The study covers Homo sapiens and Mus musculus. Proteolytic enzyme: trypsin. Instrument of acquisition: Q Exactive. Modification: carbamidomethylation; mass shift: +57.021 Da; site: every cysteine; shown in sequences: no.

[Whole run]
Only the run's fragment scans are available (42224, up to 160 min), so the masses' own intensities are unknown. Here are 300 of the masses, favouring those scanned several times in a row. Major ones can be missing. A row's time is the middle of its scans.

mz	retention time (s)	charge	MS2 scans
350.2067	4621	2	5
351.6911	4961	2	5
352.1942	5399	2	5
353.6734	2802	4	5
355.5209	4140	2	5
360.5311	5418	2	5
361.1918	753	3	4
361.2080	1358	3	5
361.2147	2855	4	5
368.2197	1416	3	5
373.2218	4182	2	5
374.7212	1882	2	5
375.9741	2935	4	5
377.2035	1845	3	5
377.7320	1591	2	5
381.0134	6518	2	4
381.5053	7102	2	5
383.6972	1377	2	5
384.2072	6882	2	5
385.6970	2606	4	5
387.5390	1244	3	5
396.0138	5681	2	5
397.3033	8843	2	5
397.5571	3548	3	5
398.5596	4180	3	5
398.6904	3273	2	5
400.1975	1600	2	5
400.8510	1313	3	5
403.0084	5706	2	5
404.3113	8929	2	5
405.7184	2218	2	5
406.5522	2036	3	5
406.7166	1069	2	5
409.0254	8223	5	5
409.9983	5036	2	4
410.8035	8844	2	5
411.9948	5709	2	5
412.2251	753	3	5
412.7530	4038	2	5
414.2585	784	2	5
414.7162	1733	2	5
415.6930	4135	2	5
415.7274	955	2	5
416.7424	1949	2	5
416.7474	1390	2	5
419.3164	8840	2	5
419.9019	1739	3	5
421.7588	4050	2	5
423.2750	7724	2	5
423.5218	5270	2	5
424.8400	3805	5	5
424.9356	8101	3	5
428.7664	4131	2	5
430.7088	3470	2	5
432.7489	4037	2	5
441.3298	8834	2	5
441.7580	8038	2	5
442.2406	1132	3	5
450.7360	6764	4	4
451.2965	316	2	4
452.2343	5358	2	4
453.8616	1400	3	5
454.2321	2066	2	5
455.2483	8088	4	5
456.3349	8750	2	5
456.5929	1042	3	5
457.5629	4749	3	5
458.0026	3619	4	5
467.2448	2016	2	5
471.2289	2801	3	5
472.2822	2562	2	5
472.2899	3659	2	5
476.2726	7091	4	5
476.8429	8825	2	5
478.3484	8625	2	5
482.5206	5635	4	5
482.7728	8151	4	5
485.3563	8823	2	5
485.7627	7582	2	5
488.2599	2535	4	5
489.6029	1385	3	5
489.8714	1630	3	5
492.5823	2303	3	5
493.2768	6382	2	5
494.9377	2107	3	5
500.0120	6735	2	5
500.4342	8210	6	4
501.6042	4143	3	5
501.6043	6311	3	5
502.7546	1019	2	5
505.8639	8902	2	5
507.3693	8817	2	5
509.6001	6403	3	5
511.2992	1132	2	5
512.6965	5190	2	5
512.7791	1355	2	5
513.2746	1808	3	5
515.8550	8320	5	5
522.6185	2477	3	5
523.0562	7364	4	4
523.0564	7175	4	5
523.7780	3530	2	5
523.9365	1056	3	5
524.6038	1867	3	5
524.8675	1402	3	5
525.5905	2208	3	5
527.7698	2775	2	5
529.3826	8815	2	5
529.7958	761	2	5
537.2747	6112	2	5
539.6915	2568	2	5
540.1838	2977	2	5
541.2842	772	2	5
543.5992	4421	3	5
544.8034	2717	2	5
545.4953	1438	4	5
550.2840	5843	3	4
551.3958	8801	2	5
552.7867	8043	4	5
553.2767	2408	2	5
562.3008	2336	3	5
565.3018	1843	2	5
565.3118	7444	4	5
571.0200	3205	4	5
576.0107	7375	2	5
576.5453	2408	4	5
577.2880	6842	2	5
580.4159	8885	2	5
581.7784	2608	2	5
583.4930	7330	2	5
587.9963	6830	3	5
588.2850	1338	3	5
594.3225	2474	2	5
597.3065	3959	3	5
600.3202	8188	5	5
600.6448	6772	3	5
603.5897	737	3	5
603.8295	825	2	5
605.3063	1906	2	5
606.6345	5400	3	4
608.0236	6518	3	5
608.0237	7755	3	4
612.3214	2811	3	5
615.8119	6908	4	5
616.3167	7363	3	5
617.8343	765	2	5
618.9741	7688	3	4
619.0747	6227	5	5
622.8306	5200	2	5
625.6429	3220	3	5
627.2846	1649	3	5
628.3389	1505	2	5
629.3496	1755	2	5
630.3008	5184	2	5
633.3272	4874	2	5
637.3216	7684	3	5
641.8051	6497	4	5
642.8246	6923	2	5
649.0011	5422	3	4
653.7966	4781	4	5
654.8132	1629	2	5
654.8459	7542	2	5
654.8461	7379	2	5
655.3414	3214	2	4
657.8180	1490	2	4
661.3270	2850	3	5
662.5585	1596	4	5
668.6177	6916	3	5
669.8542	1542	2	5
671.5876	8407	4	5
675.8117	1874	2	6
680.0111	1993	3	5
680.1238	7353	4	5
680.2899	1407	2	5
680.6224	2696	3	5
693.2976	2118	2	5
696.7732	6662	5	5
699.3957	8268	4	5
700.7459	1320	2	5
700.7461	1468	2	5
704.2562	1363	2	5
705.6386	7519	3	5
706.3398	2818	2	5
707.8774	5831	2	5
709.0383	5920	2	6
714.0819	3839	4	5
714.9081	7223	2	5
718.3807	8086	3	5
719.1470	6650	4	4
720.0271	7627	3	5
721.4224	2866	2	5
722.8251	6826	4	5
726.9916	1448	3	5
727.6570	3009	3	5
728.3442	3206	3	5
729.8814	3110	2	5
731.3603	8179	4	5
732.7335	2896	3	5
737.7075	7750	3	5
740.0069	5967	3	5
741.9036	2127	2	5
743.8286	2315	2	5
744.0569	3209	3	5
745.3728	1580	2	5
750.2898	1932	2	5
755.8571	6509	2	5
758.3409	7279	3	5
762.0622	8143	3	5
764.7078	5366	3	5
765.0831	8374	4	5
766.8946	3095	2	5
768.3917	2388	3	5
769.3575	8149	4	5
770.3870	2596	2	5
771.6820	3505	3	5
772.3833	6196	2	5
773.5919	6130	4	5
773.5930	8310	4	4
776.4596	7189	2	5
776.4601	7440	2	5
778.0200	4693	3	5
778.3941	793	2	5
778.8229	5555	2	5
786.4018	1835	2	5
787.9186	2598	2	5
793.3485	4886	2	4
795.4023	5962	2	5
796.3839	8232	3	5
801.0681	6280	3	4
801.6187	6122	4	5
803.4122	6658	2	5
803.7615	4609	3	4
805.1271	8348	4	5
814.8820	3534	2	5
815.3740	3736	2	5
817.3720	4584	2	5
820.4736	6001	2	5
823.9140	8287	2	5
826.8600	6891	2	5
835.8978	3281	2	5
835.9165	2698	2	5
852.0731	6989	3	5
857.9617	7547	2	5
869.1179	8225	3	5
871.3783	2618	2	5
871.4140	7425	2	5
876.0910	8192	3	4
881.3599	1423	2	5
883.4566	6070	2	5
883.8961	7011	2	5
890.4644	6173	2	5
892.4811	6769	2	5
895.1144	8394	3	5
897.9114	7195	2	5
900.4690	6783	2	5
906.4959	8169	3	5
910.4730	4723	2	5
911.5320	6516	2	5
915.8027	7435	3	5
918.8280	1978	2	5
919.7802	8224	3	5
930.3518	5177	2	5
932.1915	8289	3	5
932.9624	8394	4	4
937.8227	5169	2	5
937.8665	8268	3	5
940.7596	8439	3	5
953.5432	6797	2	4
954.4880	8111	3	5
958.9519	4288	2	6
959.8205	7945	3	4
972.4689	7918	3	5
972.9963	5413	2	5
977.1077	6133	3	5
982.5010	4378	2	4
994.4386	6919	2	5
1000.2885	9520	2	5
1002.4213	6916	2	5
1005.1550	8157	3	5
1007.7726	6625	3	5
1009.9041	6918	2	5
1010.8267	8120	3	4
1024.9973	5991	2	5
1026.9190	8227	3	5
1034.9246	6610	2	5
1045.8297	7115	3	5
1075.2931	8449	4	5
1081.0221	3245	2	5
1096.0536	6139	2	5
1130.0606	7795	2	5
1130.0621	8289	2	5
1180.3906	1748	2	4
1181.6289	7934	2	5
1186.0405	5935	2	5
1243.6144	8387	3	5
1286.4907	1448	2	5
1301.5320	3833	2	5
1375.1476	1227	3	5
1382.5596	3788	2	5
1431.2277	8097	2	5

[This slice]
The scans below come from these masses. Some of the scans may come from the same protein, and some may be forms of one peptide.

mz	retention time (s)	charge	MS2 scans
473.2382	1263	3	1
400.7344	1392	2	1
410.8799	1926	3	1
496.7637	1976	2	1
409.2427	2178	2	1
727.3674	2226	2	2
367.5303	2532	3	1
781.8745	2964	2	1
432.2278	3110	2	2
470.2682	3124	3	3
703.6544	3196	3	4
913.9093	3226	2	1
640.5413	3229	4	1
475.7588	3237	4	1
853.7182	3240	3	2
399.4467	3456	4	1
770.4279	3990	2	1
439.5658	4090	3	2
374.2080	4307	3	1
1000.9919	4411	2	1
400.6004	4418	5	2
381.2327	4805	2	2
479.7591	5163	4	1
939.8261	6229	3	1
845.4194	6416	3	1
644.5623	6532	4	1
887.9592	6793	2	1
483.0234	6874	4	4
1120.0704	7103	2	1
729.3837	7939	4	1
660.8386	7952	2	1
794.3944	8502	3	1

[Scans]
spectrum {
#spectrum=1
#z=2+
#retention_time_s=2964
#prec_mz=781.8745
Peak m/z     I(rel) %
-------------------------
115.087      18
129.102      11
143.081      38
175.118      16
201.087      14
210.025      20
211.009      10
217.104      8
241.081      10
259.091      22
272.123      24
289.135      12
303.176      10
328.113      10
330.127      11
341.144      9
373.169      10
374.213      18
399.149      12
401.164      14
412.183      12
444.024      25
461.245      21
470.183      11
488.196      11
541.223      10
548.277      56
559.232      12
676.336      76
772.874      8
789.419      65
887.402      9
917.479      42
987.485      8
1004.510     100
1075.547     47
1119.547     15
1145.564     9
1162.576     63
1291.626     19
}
Peptide candidates:
* AAEESASQIQSSAQR: 99%
Source protein: Laminin subunit beta-3 (LAMB3, Q13751)
Assignments: 115.087 [a2], 143.081 [b2], 175.118 [y1], 201.087 [int AE], 241.081 [int EE-H2O], 259.091 [int EE], 272.123 [b3], 303.176 [y2], 330.127 [int AEE], 373.169 [a4], 374.213 [y3], 401.164 [b4], 461.245 [y4], 470.183 [b5-H2O], 488.196 [b5], 541.223 [b6-H2O], 548.277 [y5], 559.232 [b6], 676.336 [y6], 772.874 [p-H2O++], 789.419 [y7], 887.402 [b9], 917.479 [y8], 987.485 [y9-NH3], 1004.510 [y9], 1075.547 [y10], 1162.576 [y11], 1291.626 [y12]

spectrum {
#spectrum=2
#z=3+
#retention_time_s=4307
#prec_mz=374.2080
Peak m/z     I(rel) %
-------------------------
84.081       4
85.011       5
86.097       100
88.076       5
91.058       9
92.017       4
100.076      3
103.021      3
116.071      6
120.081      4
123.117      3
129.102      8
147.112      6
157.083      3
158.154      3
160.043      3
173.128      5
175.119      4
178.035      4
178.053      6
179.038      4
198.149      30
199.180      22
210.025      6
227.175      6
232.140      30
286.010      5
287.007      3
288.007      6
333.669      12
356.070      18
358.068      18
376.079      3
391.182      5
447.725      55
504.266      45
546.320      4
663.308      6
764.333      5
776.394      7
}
Peptide candidates:
* ILIDRYDGR: 99%
Source protein: Splicing factor, suppressor of white-apricot homolog (SFSWAP, Q12872)
Assignments: 86.097 [imm. L/I], 175.119 [y1], 199.180 [a2], 227.175 [b2], 232.140 [y2], 333.669 [y5++], 391.182 [y6++], 447.725 [y7++], 504.266 [y8++], 764.333 [y6-NH3]

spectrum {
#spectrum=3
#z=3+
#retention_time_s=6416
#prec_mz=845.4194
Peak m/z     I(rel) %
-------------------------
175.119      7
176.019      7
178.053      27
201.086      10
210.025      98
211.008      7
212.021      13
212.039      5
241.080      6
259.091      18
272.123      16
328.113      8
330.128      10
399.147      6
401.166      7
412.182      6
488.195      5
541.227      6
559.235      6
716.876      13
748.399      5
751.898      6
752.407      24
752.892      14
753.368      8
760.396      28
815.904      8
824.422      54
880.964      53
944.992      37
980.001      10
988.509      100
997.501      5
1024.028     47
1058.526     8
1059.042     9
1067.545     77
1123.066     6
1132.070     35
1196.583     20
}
Against scan 1, this peptide measures about 971.50 Da heavier. Shared peaks include that scan's b3, b4, b5, b6 and y1.
Peptide candidates:
* AAEESASQIQSSAQRLETQVSASR: 99%
Source protein: Laminin subunit beta-3 (LAMB3, Q13751)
Assignments: 175.119 [y1], 201.086 [int AE], 241.080 [int EE-H2O], 259.091 [int EE], 272.123 [b3], 330.128 [int AEE], 401.166 [b4], 488.195 [b5], 541.227 [b6-H2O], 559.235 [b6], 716.876 [y13++], 748.399 [y7], 760.396 [y14++], 815.904 [y15-NH3++], 824.422 [y15++], 880.964 [y16++], 944.992 [y17++], 980.001 [y18-NH3++], 988.509 [y18++], 1024.028 [y19++], 1067.545 [y20++], 1123.066 [y21-H2O++], 1132.070 [y21++], 1196.583 [y22++]

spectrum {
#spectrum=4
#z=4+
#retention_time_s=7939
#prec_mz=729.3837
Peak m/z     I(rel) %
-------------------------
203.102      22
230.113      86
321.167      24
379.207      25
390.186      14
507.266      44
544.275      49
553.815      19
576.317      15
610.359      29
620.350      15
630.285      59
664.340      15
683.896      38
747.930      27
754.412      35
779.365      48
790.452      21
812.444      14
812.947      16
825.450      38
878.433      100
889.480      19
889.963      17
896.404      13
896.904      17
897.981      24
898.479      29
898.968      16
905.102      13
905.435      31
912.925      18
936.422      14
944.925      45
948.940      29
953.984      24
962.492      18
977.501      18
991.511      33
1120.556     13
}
Peptide candidates:
* LGEHNIN(deam)VLEGNEQFIDAANIIKHPK: 85%
* LGEHN(deam)INVLEGNEQFIDAANIIKHPK: 5%
Source protein: trypsin (Try10, Q792Z1, Mus musculus)
Assignments for the leading candidate: 390.186 [b7++], 553.815 [y10++], 610.359 [y11++], 664.340 [b6], 683.896 [y12++], 747.930 [y13++], 779.365 [b7], 812.444 [y14++], 812.947 [y14++ isotope], 878.433 [b8], 897.981 [y16++], 898.479 [y16++ isotope], 953.984 [y17-NH3++], 962.492 [y17++], 991.511 [b9], 1120.556 [b10]

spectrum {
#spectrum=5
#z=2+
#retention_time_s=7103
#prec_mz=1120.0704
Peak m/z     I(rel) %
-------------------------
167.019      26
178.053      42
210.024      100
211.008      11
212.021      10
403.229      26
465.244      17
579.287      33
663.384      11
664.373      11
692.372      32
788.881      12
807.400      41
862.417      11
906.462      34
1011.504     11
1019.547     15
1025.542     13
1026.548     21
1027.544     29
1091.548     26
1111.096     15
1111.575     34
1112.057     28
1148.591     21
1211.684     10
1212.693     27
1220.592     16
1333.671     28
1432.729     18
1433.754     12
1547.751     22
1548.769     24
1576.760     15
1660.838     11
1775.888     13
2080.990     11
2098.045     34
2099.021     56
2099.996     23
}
Peptide candidates:
* LGE(me)HNIEVLEGNEQFINAAK: 20%
* LGEHNIE(me)VLEGNEQFINAAK: 15%
Source protein: Serine protease 1 (PRSS1, P07477) (or a close relative), if the peptide is right
Assignments for the leading candidate: 403.229 [y4], 663.384 [y6], 788.881 [b14++], 807.400 [b7], 862.417 [b15++], 906.462 [b8], 1011.504 [b18++], 1019.547 [b9], 1091.548 [y10], 1148.591 [b10], 1220.592 [y11], 1333.671 [y12], 1432.729 [y13], 1548.769 [a14], 1576.760 [b14]

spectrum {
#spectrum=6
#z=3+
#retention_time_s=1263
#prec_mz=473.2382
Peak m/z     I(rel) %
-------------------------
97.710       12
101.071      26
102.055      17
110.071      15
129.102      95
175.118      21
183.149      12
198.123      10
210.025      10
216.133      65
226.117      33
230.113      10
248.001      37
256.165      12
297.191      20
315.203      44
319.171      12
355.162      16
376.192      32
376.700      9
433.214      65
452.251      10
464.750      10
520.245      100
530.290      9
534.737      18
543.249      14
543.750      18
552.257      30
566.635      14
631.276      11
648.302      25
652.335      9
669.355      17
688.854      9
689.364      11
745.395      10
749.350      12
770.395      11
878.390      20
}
Peptide candidates:
* SKVPQETQSGGGSR: 99%
Source protein: Latent-transforming growth factor beta-binding protein 1 (LTBP1, Q14766)
Assignments: 101.071 [imm. Q], 102.055 [imm. E], 175.118 [y1], 198.123 [b2-H2O], 216.133 [b2], 226.117 [int PQ], 230.113 [int TQ], 297.191 [b3-H2O], 315.203 [b3], 319.171 [y3], 355.162 [int PQE], 376.192 [y4], 376.700 [b7-H2O++], 433.214 [y5], 520.245 [y6], 543.249 [y11-H2O++], 543.750 [y11-H2O++ isotope], 552.257 [y11++], 631.276 [y7-NH3], 648.302 [y7], 669.355 [b6], 749.350 [y8], 770.395 [b7], 878.390 [y9]

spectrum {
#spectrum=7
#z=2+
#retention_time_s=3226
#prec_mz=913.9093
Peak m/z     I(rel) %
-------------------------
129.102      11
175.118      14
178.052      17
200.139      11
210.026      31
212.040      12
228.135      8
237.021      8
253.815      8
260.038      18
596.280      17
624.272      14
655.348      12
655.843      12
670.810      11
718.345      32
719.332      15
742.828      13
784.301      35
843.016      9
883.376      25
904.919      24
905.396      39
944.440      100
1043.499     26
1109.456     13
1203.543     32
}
Peptide candidates:
* NLDSGHCVPEPSSSGQR: 99%
Source protein: Protein PRRC2A (PRRC2A, P48634)
Assignments: 175.118 [y1], 200.139 [a2], 228.135 [b2], 596.280 [a6], 624.272 [b6], 670.810 [y12++], 718.345 [y7], 742.828 [y14++], 784.301 [b7], 883.376 [b8], 905.396 [p-NH3++], 944.440 [y9], 1043.499 [y10], 1109.456 [b10], 1203.543 [y11]

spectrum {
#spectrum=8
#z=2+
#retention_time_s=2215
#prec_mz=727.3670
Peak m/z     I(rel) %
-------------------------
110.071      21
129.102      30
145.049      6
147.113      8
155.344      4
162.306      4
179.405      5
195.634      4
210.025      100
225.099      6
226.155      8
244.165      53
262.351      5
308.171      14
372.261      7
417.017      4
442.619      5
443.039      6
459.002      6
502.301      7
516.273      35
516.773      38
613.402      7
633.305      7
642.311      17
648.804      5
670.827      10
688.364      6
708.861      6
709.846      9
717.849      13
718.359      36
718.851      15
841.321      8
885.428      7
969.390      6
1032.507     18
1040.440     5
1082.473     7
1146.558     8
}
Peptide candidates:
* LGHSDSEDQLKPK: 99%
Source protein: E3 ubiquitin-protein ligase HERC2 (HERC2, O95714)
Assignments: 110.071 [imm. H], 129.102 [y1-H2O], 147.113 [y1], 226.155 [y2-H2O], 244.165 [y2], 308.171 [b3], 372.261 [y3], 613.402 [y5], 633.305 [y11-H2O++], 642.311 [y11++], 670.827 [y12++], 718.359 [p-H2O++], 718.851 [p-NH3++], 841.321 [b8], 969.390 [b9], 1082.473 [b10], 1146.558 [y10]

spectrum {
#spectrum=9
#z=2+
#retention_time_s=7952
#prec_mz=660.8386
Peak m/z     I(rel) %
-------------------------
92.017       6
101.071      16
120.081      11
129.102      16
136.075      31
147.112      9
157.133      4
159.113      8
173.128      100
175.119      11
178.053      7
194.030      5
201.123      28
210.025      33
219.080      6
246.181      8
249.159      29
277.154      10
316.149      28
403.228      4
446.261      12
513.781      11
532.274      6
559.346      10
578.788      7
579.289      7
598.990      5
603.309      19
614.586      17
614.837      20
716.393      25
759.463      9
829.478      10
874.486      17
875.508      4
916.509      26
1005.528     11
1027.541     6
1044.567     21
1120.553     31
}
Peptide candidates:
* SLDMDSIIAEVK: 99%
Source protein: Keratin, type II cytoskeletal 8 (KRT8, P05787) (or a close relative)
Assignments: 129.102 [y1-H2O], 147.112 [y1], 173.128 [a2], 201.123 [b2], 246.181 [y2], 316.149 [b3], 446.261 [y4], 559.346 [y5], 759.463 [y7], 874.486 [y8], 1005.528 [y9], 1120.553 [y10]

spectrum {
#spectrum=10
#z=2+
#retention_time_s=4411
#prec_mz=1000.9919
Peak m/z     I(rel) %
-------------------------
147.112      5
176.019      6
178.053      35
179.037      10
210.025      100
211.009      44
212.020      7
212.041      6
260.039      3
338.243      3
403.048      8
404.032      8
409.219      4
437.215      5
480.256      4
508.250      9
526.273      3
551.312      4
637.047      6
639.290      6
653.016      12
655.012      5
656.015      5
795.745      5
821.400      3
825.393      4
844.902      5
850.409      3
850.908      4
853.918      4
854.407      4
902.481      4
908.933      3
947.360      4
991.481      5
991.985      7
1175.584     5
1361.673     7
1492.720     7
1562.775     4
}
Peptide candidates:
* ALDHAMSVASDHN(deam)VKEFK at M+1: 85%
Source protein: PAX3- and PAX7-binding protein 1 (PAXBP1, Q9Y5B6)
Assignments: 147.112 [y1], 409.219 [a4], 437.215 [b4], 480.256 [a5], 508.250 [b5], 551.312 [y4], 639.290 [b6], 825.393 [b8], 844.902 [b16-H2O++], 850.908 [y15++], 902.481 [y7], 991.481 [p-H2O++], 991.985 [p-NH3++], 1175.584 [y10], 1361.673 [y12], 1492.720 [y13]

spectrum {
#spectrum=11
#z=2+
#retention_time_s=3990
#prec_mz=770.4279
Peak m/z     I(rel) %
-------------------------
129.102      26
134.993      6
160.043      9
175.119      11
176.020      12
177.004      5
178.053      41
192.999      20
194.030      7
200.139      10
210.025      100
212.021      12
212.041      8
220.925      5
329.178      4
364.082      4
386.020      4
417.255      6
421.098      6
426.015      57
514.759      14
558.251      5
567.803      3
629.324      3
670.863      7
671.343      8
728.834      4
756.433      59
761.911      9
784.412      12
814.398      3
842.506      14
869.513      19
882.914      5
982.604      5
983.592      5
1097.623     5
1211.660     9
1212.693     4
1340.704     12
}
Peptide candidates:
* AKENDLLPLEKNR: 99%
Source protein: Splicing factor, suppressor of white-apricot homolog (SFSWAP, Q12872)
Assignments: 175.119 [y1], 200.139 [b2], 329.178 [b3], 417.255 [y3], 558.251 [b5], 670.863 [y11++], 671.343 [b6], 756.433 [y6], 761.911 [p-NH3++], 784.412 [b7], 869.513 [y7], 982.604 [y8], 1097.623 [y9], 1211.660 [y10], 1340.704 [y11]

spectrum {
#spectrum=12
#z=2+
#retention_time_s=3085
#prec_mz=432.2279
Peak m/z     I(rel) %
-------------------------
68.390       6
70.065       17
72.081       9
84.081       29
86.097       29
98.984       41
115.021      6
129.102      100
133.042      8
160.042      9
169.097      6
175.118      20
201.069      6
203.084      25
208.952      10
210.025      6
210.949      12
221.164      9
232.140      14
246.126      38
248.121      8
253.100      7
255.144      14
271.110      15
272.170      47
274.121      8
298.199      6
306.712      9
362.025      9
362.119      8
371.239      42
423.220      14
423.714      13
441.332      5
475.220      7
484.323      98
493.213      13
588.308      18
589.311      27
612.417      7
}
Peptide candidates:
* M(ox)MTLVPR: 70%
* MM(ox)TLVPR: 30%
Source protein: Testis-specific basic protein Y 2 (BPY2, O14599)
Assignments for the leading candidate: 70.065 [imm. P], 72.081 [imm. V], 86.097 [imm. L/I], 175.118 [y1], 255.144 [y2-NH3], 272.170 [y2], 362.119 [b3-H2O], 371.239 [y3], 423.220 [p-H2O++], 423.714 [p-NH3++], 484.323 [y4], 493.213 [b4]

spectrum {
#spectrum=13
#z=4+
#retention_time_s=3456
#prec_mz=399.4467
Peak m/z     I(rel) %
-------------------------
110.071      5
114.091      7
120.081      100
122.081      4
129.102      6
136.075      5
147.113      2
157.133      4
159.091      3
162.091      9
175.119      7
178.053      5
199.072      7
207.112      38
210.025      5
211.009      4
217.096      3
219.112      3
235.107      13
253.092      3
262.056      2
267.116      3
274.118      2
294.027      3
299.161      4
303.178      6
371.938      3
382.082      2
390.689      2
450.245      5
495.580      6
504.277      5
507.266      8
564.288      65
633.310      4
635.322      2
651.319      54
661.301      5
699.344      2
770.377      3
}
Peptide candidates:
* ALDHAMSVASDHNVK: 90%
Source protein: PAX3- and PAX7-binding protein 1 (PAXBP1, Q9Y5B6)
Assignments: 110.071 [imm. H], 129.102 [y1-H2O], 147.113 [y1], 157.133 [a2], 219.112 [b4++], 699.344 [y6], 770.377 [y7]
Looks chimeric with: FSGGFGAR [z=2] - 175.119 [y1], 235.107 [b2], 303.178 [y3], 450.245 [y4], 507.266 [y5], 564.288 [y6], 651.319 [y7]

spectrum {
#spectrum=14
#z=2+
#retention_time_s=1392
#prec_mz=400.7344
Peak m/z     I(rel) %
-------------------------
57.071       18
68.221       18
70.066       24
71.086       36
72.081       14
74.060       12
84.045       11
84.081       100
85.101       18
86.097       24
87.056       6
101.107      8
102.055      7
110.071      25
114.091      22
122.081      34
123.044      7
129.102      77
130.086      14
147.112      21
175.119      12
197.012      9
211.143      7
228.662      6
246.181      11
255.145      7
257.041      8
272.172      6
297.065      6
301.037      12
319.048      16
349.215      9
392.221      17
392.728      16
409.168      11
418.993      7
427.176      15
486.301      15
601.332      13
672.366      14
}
Peptide candidates:
* KADTLPR: 99%
Source protein: Latent-transforming growth factor beta-binding protein 1 (LTBP1, Q14766)
Assignments: 70.066 [imm. P], 74.060 [imm. T], 84.081 [imm. K-NH3], 86.097 [imm. L/I], 101.107 [a1], 175.119 [y1], 255.145 [y2-NH3], 272.172 [y2], 392.221 [p-NH3++], 486.301 [y4], 601.332 [y5], 672.366 [y6]

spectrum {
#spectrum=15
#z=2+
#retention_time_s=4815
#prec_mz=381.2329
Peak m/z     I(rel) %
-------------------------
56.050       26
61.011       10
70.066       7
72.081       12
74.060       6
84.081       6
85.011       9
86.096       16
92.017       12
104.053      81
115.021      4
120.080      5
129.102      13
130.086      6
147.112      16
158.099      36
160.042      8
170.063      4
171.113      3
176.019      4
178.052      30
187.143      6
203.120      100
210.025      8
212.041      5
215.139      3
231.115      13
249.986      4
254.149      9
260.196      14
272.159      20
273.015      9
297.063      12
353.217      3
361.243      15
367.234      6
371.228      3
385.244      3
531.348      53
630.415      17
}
Peptide candidates:
* MVGITLK: 99%
Source protein: PAX3- and PAX7-binding protein 1 (PAXBP1, Q9Y5B6) (or a close relative)
Assignments: 72.081 [imm. V], 74.060 [imm. T], 84.081 [imm. K-NH3], 86.096 [imm. L/I], 104.053 [imm. M], 129.102 [y1-H2O], 130.086 [y1-NH3], 147.112 [y1], 171.113 [int GI], 187.143 [int IT-CO], 203.120 [a2], 215.139 [int IT], 231.115 [b2], 254.149 [int GIT-H2O], 260.196 [y2], 272.159 [int GIT], 361.243 [y3], 371.228 [int VGIT], 385.244 [int GITL], 531.348 [y5], 630.415 [y6]

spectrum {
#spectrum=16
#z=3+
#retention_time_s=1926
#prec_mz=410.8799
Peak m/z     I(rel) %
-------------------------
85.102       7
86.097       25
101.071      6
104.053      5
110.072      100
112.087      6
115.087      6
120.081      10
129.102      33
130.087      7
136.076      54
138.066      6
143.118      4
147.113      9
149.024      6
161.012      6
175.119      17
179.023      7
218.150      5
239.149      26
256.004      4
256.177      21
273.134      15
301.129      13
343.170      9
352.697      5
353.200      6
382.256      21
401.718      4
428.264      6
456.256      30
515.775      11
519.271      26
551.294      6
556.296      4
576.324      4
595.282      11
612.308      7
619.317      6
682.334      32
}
Peptide candidates:
* DRALYQEHAK: 99%
Source protein: PAX3- and PAX7-binding protein 1 (PAXBP1, Q9Y5B6)
Assignments: 86.097 [imm. L/I], 101.071 [imm. Q], 110.072 [imm. H], 112.087 [imm. R-NH3], 129.102 [y1-H2O], 130.087 [y1-NH3], 136.076 [imm. Y], 147.113 [y1], 218.150 [y2], 343.170 [b3], 428.264 [a4], 456.256 [b4], 595.282 [y5-NH3], 612.308 [y5], 619.317 [b5]

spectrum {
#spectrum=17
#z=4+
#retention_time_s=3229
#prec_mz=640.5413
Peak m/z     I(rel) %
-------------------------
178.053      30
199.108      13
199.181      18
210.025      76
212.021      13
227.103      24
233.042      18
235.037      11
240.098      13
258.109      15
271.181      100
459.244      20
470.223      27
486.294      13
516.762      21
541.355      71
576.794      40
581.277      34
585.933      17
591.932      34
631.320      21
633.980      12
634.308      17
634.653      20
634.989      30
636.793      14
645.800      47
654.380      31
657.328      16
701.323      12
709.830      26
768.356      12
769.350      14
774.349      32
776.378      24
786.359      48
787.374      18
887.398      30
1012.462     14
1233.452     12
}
Peptide candidates:
* AKEQEAEPEEQEEDSSSDPRLR: 90%
Source protein: Microfibrillar-associated protein 1 (MFAP1, P55081) (or a close relative)
Assignments: 199.108 [int EP-CO], 227.103 [int EP], 240.098 [int EQ-H2O], 258.109 [int EQ], 271.181 [y4++], 459.244 [y8++], 516.762 [y9++], 541.355 [y4], 581.277 [y10++], 591.932 [y15+++], 636.793 [y11-H2O++], 645.800 [y11++], 657.328 [b6], 701.323 [y12-NH3++], 709.830 [y12++], 768.356 [b7-H2O], 769.350 [b7-NH3], 774.349 [y13++], 786.359 [b7], 887.398 [y15++], 1012.462 [b9]

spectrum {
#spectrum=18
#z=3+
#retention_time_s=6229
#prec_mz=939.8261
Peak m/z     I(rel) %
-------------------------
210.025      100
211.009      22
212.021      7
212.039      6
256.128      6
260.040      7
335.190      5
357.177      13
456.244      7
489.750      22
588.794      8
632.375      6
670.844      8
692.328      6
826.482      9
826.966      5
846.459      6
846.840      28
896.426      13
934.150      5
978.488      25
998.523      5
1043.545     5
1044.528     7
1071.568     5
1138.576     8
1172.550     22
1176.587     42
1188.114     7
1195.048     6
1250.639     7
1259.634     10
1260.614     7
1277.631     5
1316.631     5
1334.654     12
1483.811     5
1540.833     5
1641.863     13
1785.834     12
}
Peptide candidates:
* LSVGSVTSRPSTPTLGTPTPQTMSVSTK: 90%
Source protein: Transcription initiation factor TFIID subunit 9 (TAF9, Q16594)
Assignments: 256.128 [int GTP], 335.190 [y3], 357.177 [int GTPT], 489.750 [y9++], 588.794 [y11++], 934.150 [p-NH3+++], 978.488 [y9], 1071.568 [b11], 1176.587 [y11], 1250.639 [y25-H2O++], 1259.634 [y25++], 1260.614 [y12-NH3], 1277.631 [y12], 1316.631 [y13-H2O], 1334.654 [y13], 1483.811 [b15], 1540.833 [b16], 1641.863 [b17]

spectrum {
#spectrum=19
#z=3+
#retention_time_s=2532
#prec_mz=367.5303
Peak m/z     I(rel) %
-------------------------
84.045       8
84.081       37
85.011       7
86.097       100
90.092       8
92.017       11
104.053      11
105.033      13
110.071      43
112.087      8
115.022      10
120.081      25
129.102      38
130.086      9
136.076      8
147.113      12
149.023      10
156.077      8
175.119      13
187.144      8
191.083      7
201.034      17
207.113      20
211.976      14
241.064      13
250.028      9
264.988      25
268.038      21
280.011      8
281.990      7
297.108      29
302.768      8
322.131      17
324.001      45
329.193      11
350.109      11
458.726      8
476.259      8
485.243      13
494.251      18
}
Peptide candidates:
* LDSMKELHK: 90%
Source protein: PAX3- and PAX7-binding protein 1 (PAXBP1, Q9Y5B6)
Assignments: 84.045 [imm. E-H2O], 84.081 [imm. K-NH3], 86.097 [imm. L/I], 104.053 [imm. M], 110.071 [imm. H], 129.102 [y1-H2O], 130.086 [y1-NH3], 147.113 [y1], 485.243 [y8-H2O++], 494.251 [y8++]

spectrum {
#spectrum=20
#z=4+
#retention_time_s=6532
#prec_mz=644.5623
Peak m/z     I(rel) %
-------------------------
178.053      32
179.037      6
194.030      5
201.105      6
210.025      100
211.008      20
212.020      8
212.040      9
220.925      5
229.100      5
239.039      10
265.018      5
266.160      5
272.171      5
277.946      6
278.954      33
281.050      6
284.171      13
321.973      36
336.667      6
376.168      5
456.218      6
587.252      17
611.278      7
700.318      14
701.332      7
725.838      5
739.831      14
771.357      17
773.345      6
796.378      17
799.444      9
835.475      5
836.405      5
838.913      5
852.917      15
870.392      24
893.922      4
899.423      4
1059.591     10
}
Peptide candidates:
* DDERALAQEQGQHLIPWMGDHK at M+1: 90%
Source protein: Splicing factor, suppressor of white-apricot homolog (SFSWAP, Q12872)
Assignments: 266.160 [y2-H2O], 284.171 [y2], 456.218 [y4], 587.252 [b5], 700.318 [b6], 701.332 [y12-NH3++], 739.831 [b13++], 771.357 [b7], 773.345 [y6], 796.378 [b14++], 852.917 [b15++], 870.392 [y7], 893.922 [y15-NH3++], 899.423 [b8]

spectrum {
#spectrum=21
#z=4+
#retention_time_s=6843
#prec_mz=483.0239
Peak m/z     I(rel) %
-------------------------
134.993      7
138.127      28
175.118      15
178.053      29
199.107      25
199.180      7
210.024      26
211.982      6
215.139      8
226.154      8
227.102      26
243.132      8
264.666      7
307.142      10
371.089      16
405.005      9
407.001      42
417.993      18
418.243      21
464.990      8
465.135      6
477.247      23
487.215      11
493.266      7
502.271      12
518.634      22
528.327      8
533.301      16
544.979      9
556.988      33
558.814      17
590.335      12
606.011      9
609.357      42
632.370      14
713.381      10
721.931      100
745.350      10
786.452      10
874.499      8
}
Peptide candidates:
* (ac)-AFPEPKPRPPELPQKR: 90%
Source protein: WD repeat domain-containing protein 83 (WDR83, Q9BRX9)
Assignments: 175.118 [y1], 264.666 [y4++], 417.993 [y14++++], 418.243 [y14++++ isotope], 487.215 [b4], 528.327 [y4], 556.988 [y14+++], 606.011 [y15+++], 609.357 [y10++], 721.931 [y12++], 786.452 [y13++]
Looks chimeric with: LIKGDGEVLEEIVTKER [z=4] - 533.301 [y4], 632.370 [y5], 713.381 [b7], 874.499 [y7]

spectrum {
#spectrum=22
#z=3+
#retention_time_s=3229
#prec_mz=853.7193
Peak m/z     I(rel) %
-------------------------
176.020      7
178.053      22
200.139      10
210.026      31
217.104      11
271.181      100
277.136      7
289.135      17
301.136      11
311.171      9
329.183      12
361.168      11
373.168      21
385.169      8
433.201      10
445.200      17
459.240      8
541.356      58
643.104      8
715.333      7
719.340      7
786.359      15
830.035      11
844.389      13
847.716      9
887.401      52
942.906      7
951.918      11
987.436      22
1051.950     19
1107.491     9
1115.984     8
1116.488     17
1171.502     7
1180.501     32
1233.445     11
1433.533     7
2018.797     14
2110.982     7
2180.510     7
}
Same neutral mass as scan 17, at another charge and at about the same time. The peaks in common include scan 17's b7, y4, y4++, y8++ and y15++.
Peptide candidates:
* AKEQEAEPEEQEEDSSSDPRLR: 90%
Source protein: Microfibrillar-associated protein 1 (MFAP1, P55081) (or a close relative)
Assignments: 200.139 [b2], 271.181 [y4++], 311.171 [b3-H2O], 329.183 [b3], 385.169 [b7-NH3++], 433.201 [b8-H2O++], 459.240 [y8++], 541.356 [y4], 786.359 [b7], 830.035 [y21+++], 847.716 [p-H2O+++], 887.401 [y15++], 942.906 [y16-H2O++], 951.918 [y16++], 987.436 [y17++], 1051.950 [y18++], 1115.984 [y19++], 1116.488 [y19++ isotope], 1171.502 [y20-H2O++], 1180.501 [y20++], 2018.797 [b18]

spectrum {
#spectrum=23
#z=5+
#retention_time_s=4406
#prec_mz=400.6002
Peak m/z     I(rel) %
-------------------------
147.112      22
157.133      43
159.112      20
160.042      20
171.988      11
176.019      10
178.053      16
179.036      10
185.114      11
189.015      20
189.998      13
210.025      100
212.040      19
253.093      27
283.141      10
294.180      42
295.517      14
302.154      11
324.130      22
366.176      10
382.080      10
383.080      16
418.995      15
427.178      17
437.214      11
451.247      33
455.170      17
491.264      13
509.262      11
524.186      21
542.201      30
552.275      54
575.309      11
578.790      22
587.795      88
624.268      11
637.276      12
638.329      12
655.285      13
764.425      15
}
Peptide candidates:
* ALDHAMSVASDHNVKEFK: 90%
Source protein: PAX3- and PAX7-binding protein 1 (PAXBP1, Q9Y5B6)
Assignments: 147.112 [y1], 157.133 [a2], 294.180 [y2], 324.130 [int DHA], 366.176 [int LDH], 427.178 [int HAMS], 437.214 [b4], 451.247 [y7++], 455.170 [int DHAM], 552.275 [y9++], 578.790 [y10-H2O++], 587.795 [y10++], 764.425 [y6]

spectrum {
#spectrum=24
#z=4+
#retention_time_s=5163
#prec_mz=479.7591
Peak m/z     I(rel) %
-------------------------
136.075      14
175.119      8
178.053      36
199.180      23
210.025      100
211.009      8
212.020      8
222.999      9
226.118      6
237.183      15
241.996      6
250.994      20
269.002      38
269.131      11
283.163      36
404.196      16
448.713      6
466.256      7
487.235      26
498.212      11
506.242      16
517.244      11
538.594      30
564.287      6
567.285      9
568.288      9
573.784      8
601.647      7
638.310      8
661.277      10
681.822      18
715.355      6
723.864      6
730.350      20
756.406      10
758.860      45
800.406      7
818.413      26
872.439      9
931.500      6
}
Peptide candidates:
* LLDKDTGELLGEYKGHK: 90%
Source protein: WD repeat domain-containing protein 83 (WDR83, Q9BRX9)
Assignments: 136.075 [imm. Y], 199.180 [a2], 466.256 [y8++], 601.647 [y16+++], 723.864 [y13++], 800.406 [y7-H2O], 818.413 [y7], 872.439 [b8], 931.500 [y8]

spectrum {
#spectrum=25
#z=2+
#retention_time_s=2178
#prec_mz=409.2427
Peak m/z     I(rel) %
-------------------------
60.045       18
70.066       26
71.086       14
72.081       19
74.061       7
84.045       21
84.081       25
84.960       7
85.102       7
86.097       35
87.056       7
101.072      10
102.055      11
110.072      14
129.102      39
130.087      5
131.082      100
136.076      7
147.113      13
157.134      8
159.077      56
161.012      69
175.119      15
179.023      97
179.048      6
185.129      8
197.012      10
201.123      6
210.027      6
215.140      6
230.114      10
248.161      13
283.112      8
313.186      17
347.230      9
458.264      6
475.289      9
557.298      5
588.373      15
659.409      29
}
Peptide candidates:
* SAALQVTK: 99%
Source protein: Proline-rich protein PRCC (PRCC, Q92733)
Assignments: 60.045 [a1], 72.081 [imm. V], 74.061 [imm. T], 84.045 [imm. Q-NH3], 84.081 [imm. K-NH3], 86.097 [imm. L/I], 101.072 [imm. Q], 129.102 [y1-H2O], 130.087 [y1-NH3], 131.082 [a2], 147.113 [y1], 157.134 [int AL-CO], 159.077 [b2], 185.129 [int AL], 201.123 [int VT], 230.114 [b3], 248.161 [y2], 313.186 [int ALQ], 347.230 [y3], 458.264 [y4-NH3], 475.289 [y4], 588.373 [y5], 659.409 [y6]

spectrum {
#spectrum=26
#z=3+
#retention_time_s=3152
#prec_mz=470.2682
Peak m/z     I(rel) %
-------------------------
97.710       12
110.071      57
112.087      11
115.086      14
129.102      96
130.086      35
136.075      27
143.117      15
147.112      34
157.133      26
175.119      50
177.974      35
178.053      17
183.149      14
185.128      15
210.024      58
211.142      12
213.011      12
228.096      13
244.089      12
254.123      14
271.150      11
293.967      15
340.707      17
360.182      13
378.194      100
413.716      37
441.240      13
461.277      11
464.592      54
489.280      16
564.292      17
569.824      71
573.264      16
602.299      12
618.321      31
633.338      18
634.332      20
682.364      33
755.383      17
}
Peptide candidates: not identified

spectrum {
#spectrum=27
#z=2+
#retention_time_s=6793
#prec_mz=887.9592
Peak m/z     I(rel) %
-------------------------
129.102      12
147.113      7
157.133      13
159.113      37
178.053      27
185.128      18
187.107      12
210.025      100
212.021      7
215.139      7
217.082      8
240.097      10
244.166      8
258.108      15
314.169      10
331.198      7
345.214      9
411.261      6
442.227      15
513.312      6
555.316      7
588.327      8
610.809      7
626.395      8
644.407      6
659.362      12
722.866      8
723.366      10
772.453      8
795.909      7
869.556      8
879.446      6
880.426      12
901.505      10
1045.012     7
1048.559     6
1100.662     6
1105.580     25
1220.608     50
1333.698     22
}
Peptide candidates:
* DGIRLDGSSFHQTTLK: 90%
Source protein: Kin of IRRE-like protein 2 (Kirrel2, Q7TSU7, Mus musculus)
Assignments: 147.113 [y1], 442.227 [b9-H2O++], 610.809 [y11++], 879.446 [p-NH3++], 1048.559 [y9], 1105.580 [y10], 1220.608 [y11], 1333.698 [y12]

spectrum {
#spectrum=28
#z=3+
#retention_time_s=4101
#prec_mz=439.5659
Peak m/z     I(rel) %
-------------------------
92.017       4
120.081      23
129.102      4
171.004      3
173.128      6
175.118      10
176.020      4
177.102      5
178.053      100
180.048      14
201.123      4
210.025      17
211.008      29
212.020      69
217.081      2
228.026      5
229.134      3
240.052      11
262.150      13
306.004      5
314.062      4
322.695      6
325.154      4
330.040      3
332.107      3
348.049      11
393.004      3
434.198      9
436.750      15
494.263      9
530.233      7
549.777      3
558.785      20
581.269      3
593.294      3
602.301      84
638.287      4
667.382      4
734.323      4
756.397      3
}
Peptide candidates:
* ISEDVEERLAR: 99%
Source protein: Microfibrillar-associated protein 1 (MFAP1, P55081) (or a close relative)
Assignments: 173.128 [a2], 175.118 [y1], 201.123 [b2], 322.695 [y5++], 332.107 [int SED], 436.750 [y7++], 494.263 [y8++], 549.777 [y9-H2O++], 558.785 [y9++], 593.294 [y10-H2O++], 602.301 [y10++], 756.397 [y6-NH3]

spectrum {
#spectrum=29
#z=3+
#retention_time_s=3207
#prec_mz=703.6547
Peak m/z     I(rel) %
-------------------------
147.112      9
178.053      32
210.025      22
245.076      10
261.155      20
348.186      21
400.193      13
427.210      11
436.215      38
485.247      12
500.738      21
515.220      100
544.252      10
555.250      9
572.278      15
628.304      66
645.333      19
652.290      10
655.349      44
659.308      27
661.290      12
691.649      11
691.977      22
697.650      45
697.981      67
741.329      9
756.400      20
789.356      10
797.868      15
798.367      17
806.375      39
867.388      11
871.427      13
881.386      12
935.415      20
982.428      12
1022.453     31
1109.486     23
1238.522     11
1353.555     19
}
Peptide candidates:
* RQDDIKDESSEFSSHSNK: 99%
Source protein: PAX3- and PAX7-binding protein 1 (PAXBP1, Q9Y5B6)
Assignments: 147.112 [y1], 245.076 [int DE], 261.155 [y2], 348.186 [y3], 400.193 [b3], 427.210 [b7-H2O++], 436.215 [b7++], 485.247 [y4], 500.738 [b8++], 515.220 [b4], 544.252 [b9++], 555.250 [y10++], 572.278 [y5], 628.304 [b5], 652.290 [b11++], 659.308 [y6], 697.650 [p-H2O+++], 697.981 [p-NH3+++], 741.329 [y13++], 756.400 [b6], 789.356 [y7-NH3], 797.868 [y14++], 798.367 [y14++ isotope], 806.375 [y7], 871.427 [b7], 881.386 [b15++], 935.415 [y8], 1022.453 [y9], 1109.486 [y10], 1238.522 [y11], 1353.555 [y12]

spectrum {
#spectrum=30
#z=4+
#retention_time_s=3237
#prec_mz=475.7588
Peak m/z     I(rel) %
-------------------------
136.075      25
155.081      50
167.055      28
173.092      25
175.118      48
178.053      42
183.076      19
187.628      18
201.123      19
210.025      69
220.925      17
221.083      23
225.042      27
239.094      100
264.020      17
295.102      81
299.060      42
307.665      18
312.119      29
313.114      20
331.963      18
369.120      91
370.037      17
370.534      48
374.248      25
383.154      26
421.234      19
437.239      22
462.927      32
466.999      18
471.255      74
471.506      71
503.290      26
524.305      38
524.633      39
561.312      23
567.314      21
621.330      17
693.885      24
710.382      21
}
Peptide candidates:
* EAEALKQKELEQEAKR: 90%
Source protein: Microfibrillar-associated protein 1 (MFAP1, P55081) (or a close relative)
Assignments: 173.092 [a2], 175.118 [y1], 183.076 [b2-H2O], 187.628 [y3++], 307.665 [y5-NH3++], 312.119 [b3-H2O], 374.248 [y3], 383.154 [b4-H2O], 437.239 [y7++], 462.927 [y11+++], 471.255 [p-H2O++++], 471.506 [p-NH3++++], 503.290 [y4], 524.305 [y13+++], 567.314 [y14+++], 621.330 [y10-NH3++], 693.885 [y11++]

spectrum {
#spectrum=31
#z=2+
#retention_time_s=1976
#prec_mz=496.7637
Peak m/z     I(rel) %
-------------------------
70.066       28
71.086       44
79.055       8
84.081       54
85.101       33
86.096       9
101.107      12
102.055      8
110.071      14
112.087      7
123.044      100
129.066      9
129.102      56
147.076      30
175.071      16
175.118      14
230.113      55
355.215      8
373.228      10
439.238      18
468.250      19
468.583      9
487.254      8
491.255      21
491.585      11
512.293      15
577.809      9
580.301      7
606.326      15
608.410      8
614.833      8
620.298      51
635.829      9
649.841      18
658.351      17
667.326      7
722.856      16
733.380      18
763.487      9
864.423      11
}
Peptide candidates:
* KMLPSSSSR: 99%
Source protein: Uncharacterized protein NKAPD1 (NKAPD1, Q6ZUT1)
Assignments: 70.066 [imm. P], 84.081 [imm. K-NH3], 86.096 [imm. L/I], 101.107 [a1], 112.087 [imm. R-NH3], 175.118 [y1], 355.215 [b3-H2O], 373.228 [b3], 620.298 [y6], 733.380 [y7], 864.423 [y8]

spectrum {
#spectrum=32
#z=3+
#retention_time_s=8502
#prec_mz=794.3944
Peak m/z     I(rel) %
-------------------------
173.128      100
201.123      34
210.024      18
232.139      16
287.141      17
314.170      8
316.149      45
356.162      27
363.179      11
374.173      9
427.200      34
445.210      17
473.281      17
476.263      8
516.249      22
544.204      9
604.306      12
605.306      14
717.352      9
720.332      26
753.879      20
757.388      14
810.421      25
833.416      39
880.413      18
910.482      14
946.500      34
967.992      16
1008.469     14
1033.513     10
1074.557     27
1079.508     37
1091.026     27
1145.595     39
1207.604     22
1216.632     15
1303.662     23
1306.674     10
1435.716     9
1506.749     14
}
Relative to scan 9, the neutral mass is about 1060.50 Da heavier. The peaks in common include that scan's b2 and b3. Shifted by that mass: that scan's y1 to 1207.604 (y10 here), y2 to 1306.674 (y11 here), y4 to 1506.749 (y13 here).
Peptide candidates:
* SLDMDSIIAEVKAQYEDIANR: 99%
Source protein: Keratin, type II cytoskeletal 8 (KRT8, P05787) (or a close relative)
Assignments: 173.128 [a2], 201.123 [b2], 314.170 [int IAE], 316.149 [b3], 473.281 [y4], 544.204 [b5-H2O], 604.306 [y10++], 717.352 [y6], 753.879 [y13++], 810.421 [y14++], 880.413 [y7], 910.482 [y16++], 967.992 [y17++], 1008.469 [y8], 1033.513 [y18++], 1079.508 [y9], 1091.026 [y19++], 1207.604 [y10], 1306.674 [y11], 1435.716 [y12], 1506.749 [y13]

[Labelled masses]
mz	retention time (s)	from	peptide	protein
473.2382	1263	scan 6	SKVPQETQSGGGSR	LTBP1
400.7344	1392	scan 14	KADTLPR	LTBP1
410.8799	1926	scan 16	DRALYQEHAK	PAXBP1
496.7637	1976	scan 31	KMLPSSSSR	NKAPD1
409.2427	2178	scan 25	SAALQVTK	PRCC
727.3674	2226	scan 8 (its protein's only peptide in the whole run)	LGHSDSEDQLKPK	HERC2 (rests on one peptide)
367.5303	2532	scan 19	LDSMKELHK	PAXBP1
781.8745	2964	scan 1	AAEESASQIQSSAQR	LAMB3
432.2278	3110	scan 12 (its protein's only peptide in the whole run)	M(ox)MTLVPR (site uncertain)	BPY2 (rests on one peptide)
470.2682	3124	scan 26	unknown	-
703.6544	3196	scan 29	RQDDIKDESSEFSSHSNK	PAXBP1
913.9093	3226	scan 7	NLDSGHCVPEPSSSGQR	PRRC2A
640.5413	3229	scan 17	AKEQEAEPEEQEEDSSSDPRLR	MFAP1 (or a close relative)
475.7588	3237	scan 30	EAEALKQKELEQEAKR	MFAP1 (or a close relative)
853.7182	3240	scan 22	AKEQEAEPEEQEEDSSSDPRLR	MFAP1 (or a close relative)
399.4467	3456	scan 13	ALDHAMSVASDHNVK	PAXBP1
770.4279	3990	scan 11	AKENDLLPLEKNR	SFSWAP
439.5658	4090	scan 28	ISEDVEERLAR	MFAP1 (or a close relative)
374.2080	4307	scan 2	ILIDRYDGR	SFSWAP
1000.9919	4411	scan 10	ALDHAMSVASDHN(deam)VKEFK at M+1	PAXBP1
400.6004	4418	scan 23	ALDHAMSVASDHNVKEFK	PAXBP1
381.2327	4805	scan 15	MVGITLK	PAXBP1 (or a close relative)
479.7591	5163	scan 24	LLDKDTGELLGEYKGHK	WDR83
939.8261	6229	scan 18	LSVGSVTSRPSTPTLGTPTPQTMSVSTK	TAF9
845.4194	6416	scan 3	AAEESASQIQSSAQRLETQVSASR	LAMB3
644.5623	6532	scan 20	DDERALAQEQGQHLIPWMGDHK at M+1	SFSWAP
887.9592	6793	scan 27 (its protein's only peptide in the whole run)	DGIRLDGSSFHQTTLK	Kirrel2 (rests on one peptide)
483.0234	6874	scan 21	(ac)-AFPEPKPRPPELPQKR	WDR83
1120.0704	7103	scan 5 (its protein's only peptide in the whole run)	LGE(me)HNIEVLEGNEQFINAAK (only a guess)	PRSS1 (or a close relative), if the peptide is right (rests on one peptide)
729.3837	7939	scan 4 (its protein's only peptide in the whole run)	LGEHNIN(deam)VLEGNEQFIDAANIIKHPK (site uncertain)	Try10 (rests on one peptide)
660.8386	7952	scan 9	SLDMDSIIAEVK	KRT8 (or a close relative)
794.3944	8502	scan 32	SLDMDSIIAEVKAQYEDIANR	KRT8 (or a close relative)

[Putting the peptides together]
- Scans 1 and 3: 2 peptides of Laminin subunit beta-3 (LAMB3, Q13751). These scans cover residues 855-878 of its 1172 residues.
- Scans 2, 11 and 20: 3 peptides of Splicing factor, suppressor of white-apricot homolog (SFSWAP, Q12872). These scans cover residues 47-77 and 585-597 of its 951 residues.
- Scans 6 and 14: 2 peptides of Latent-transforming growth factor beta-binding protein 1 (LTBP1, Q14766). These scans cover residues 141-154 and 256-262 of its 1721 residues.
- Scans 9 and 32: 2 peptides of Keratin, type II cytoskeletal 8 (KRT8, P05787). These scans cover residues 253-273 of its 483 residues.
- Scans 10, 13, 15, 16, 19, 23 and 29: 6 peptides of PAX3- and PAX7-binding protein 1 (PAXBP1, Q9Y5B6). These scans cover residues 399-407, 487-504, 517-526, 707-713 and 894-911 of its 917 residues. 1 of the peptides could also come from a close relative.
- Scans 17, 22, 28 and 30: 3 peptides of Microfibrillar-associated protein 1 (MFAP1, P55081). These scans cover residues 66-87, 93-103 and 216-231 of its 439 residues. Each could also come from a close relative.
- Scans 21 and 24: 2 peptides of WD repeat domain-containing protein 83 (WDR83, Q9BRX9). These scans cover residues 2-17 and 217-233 of its 315 residues.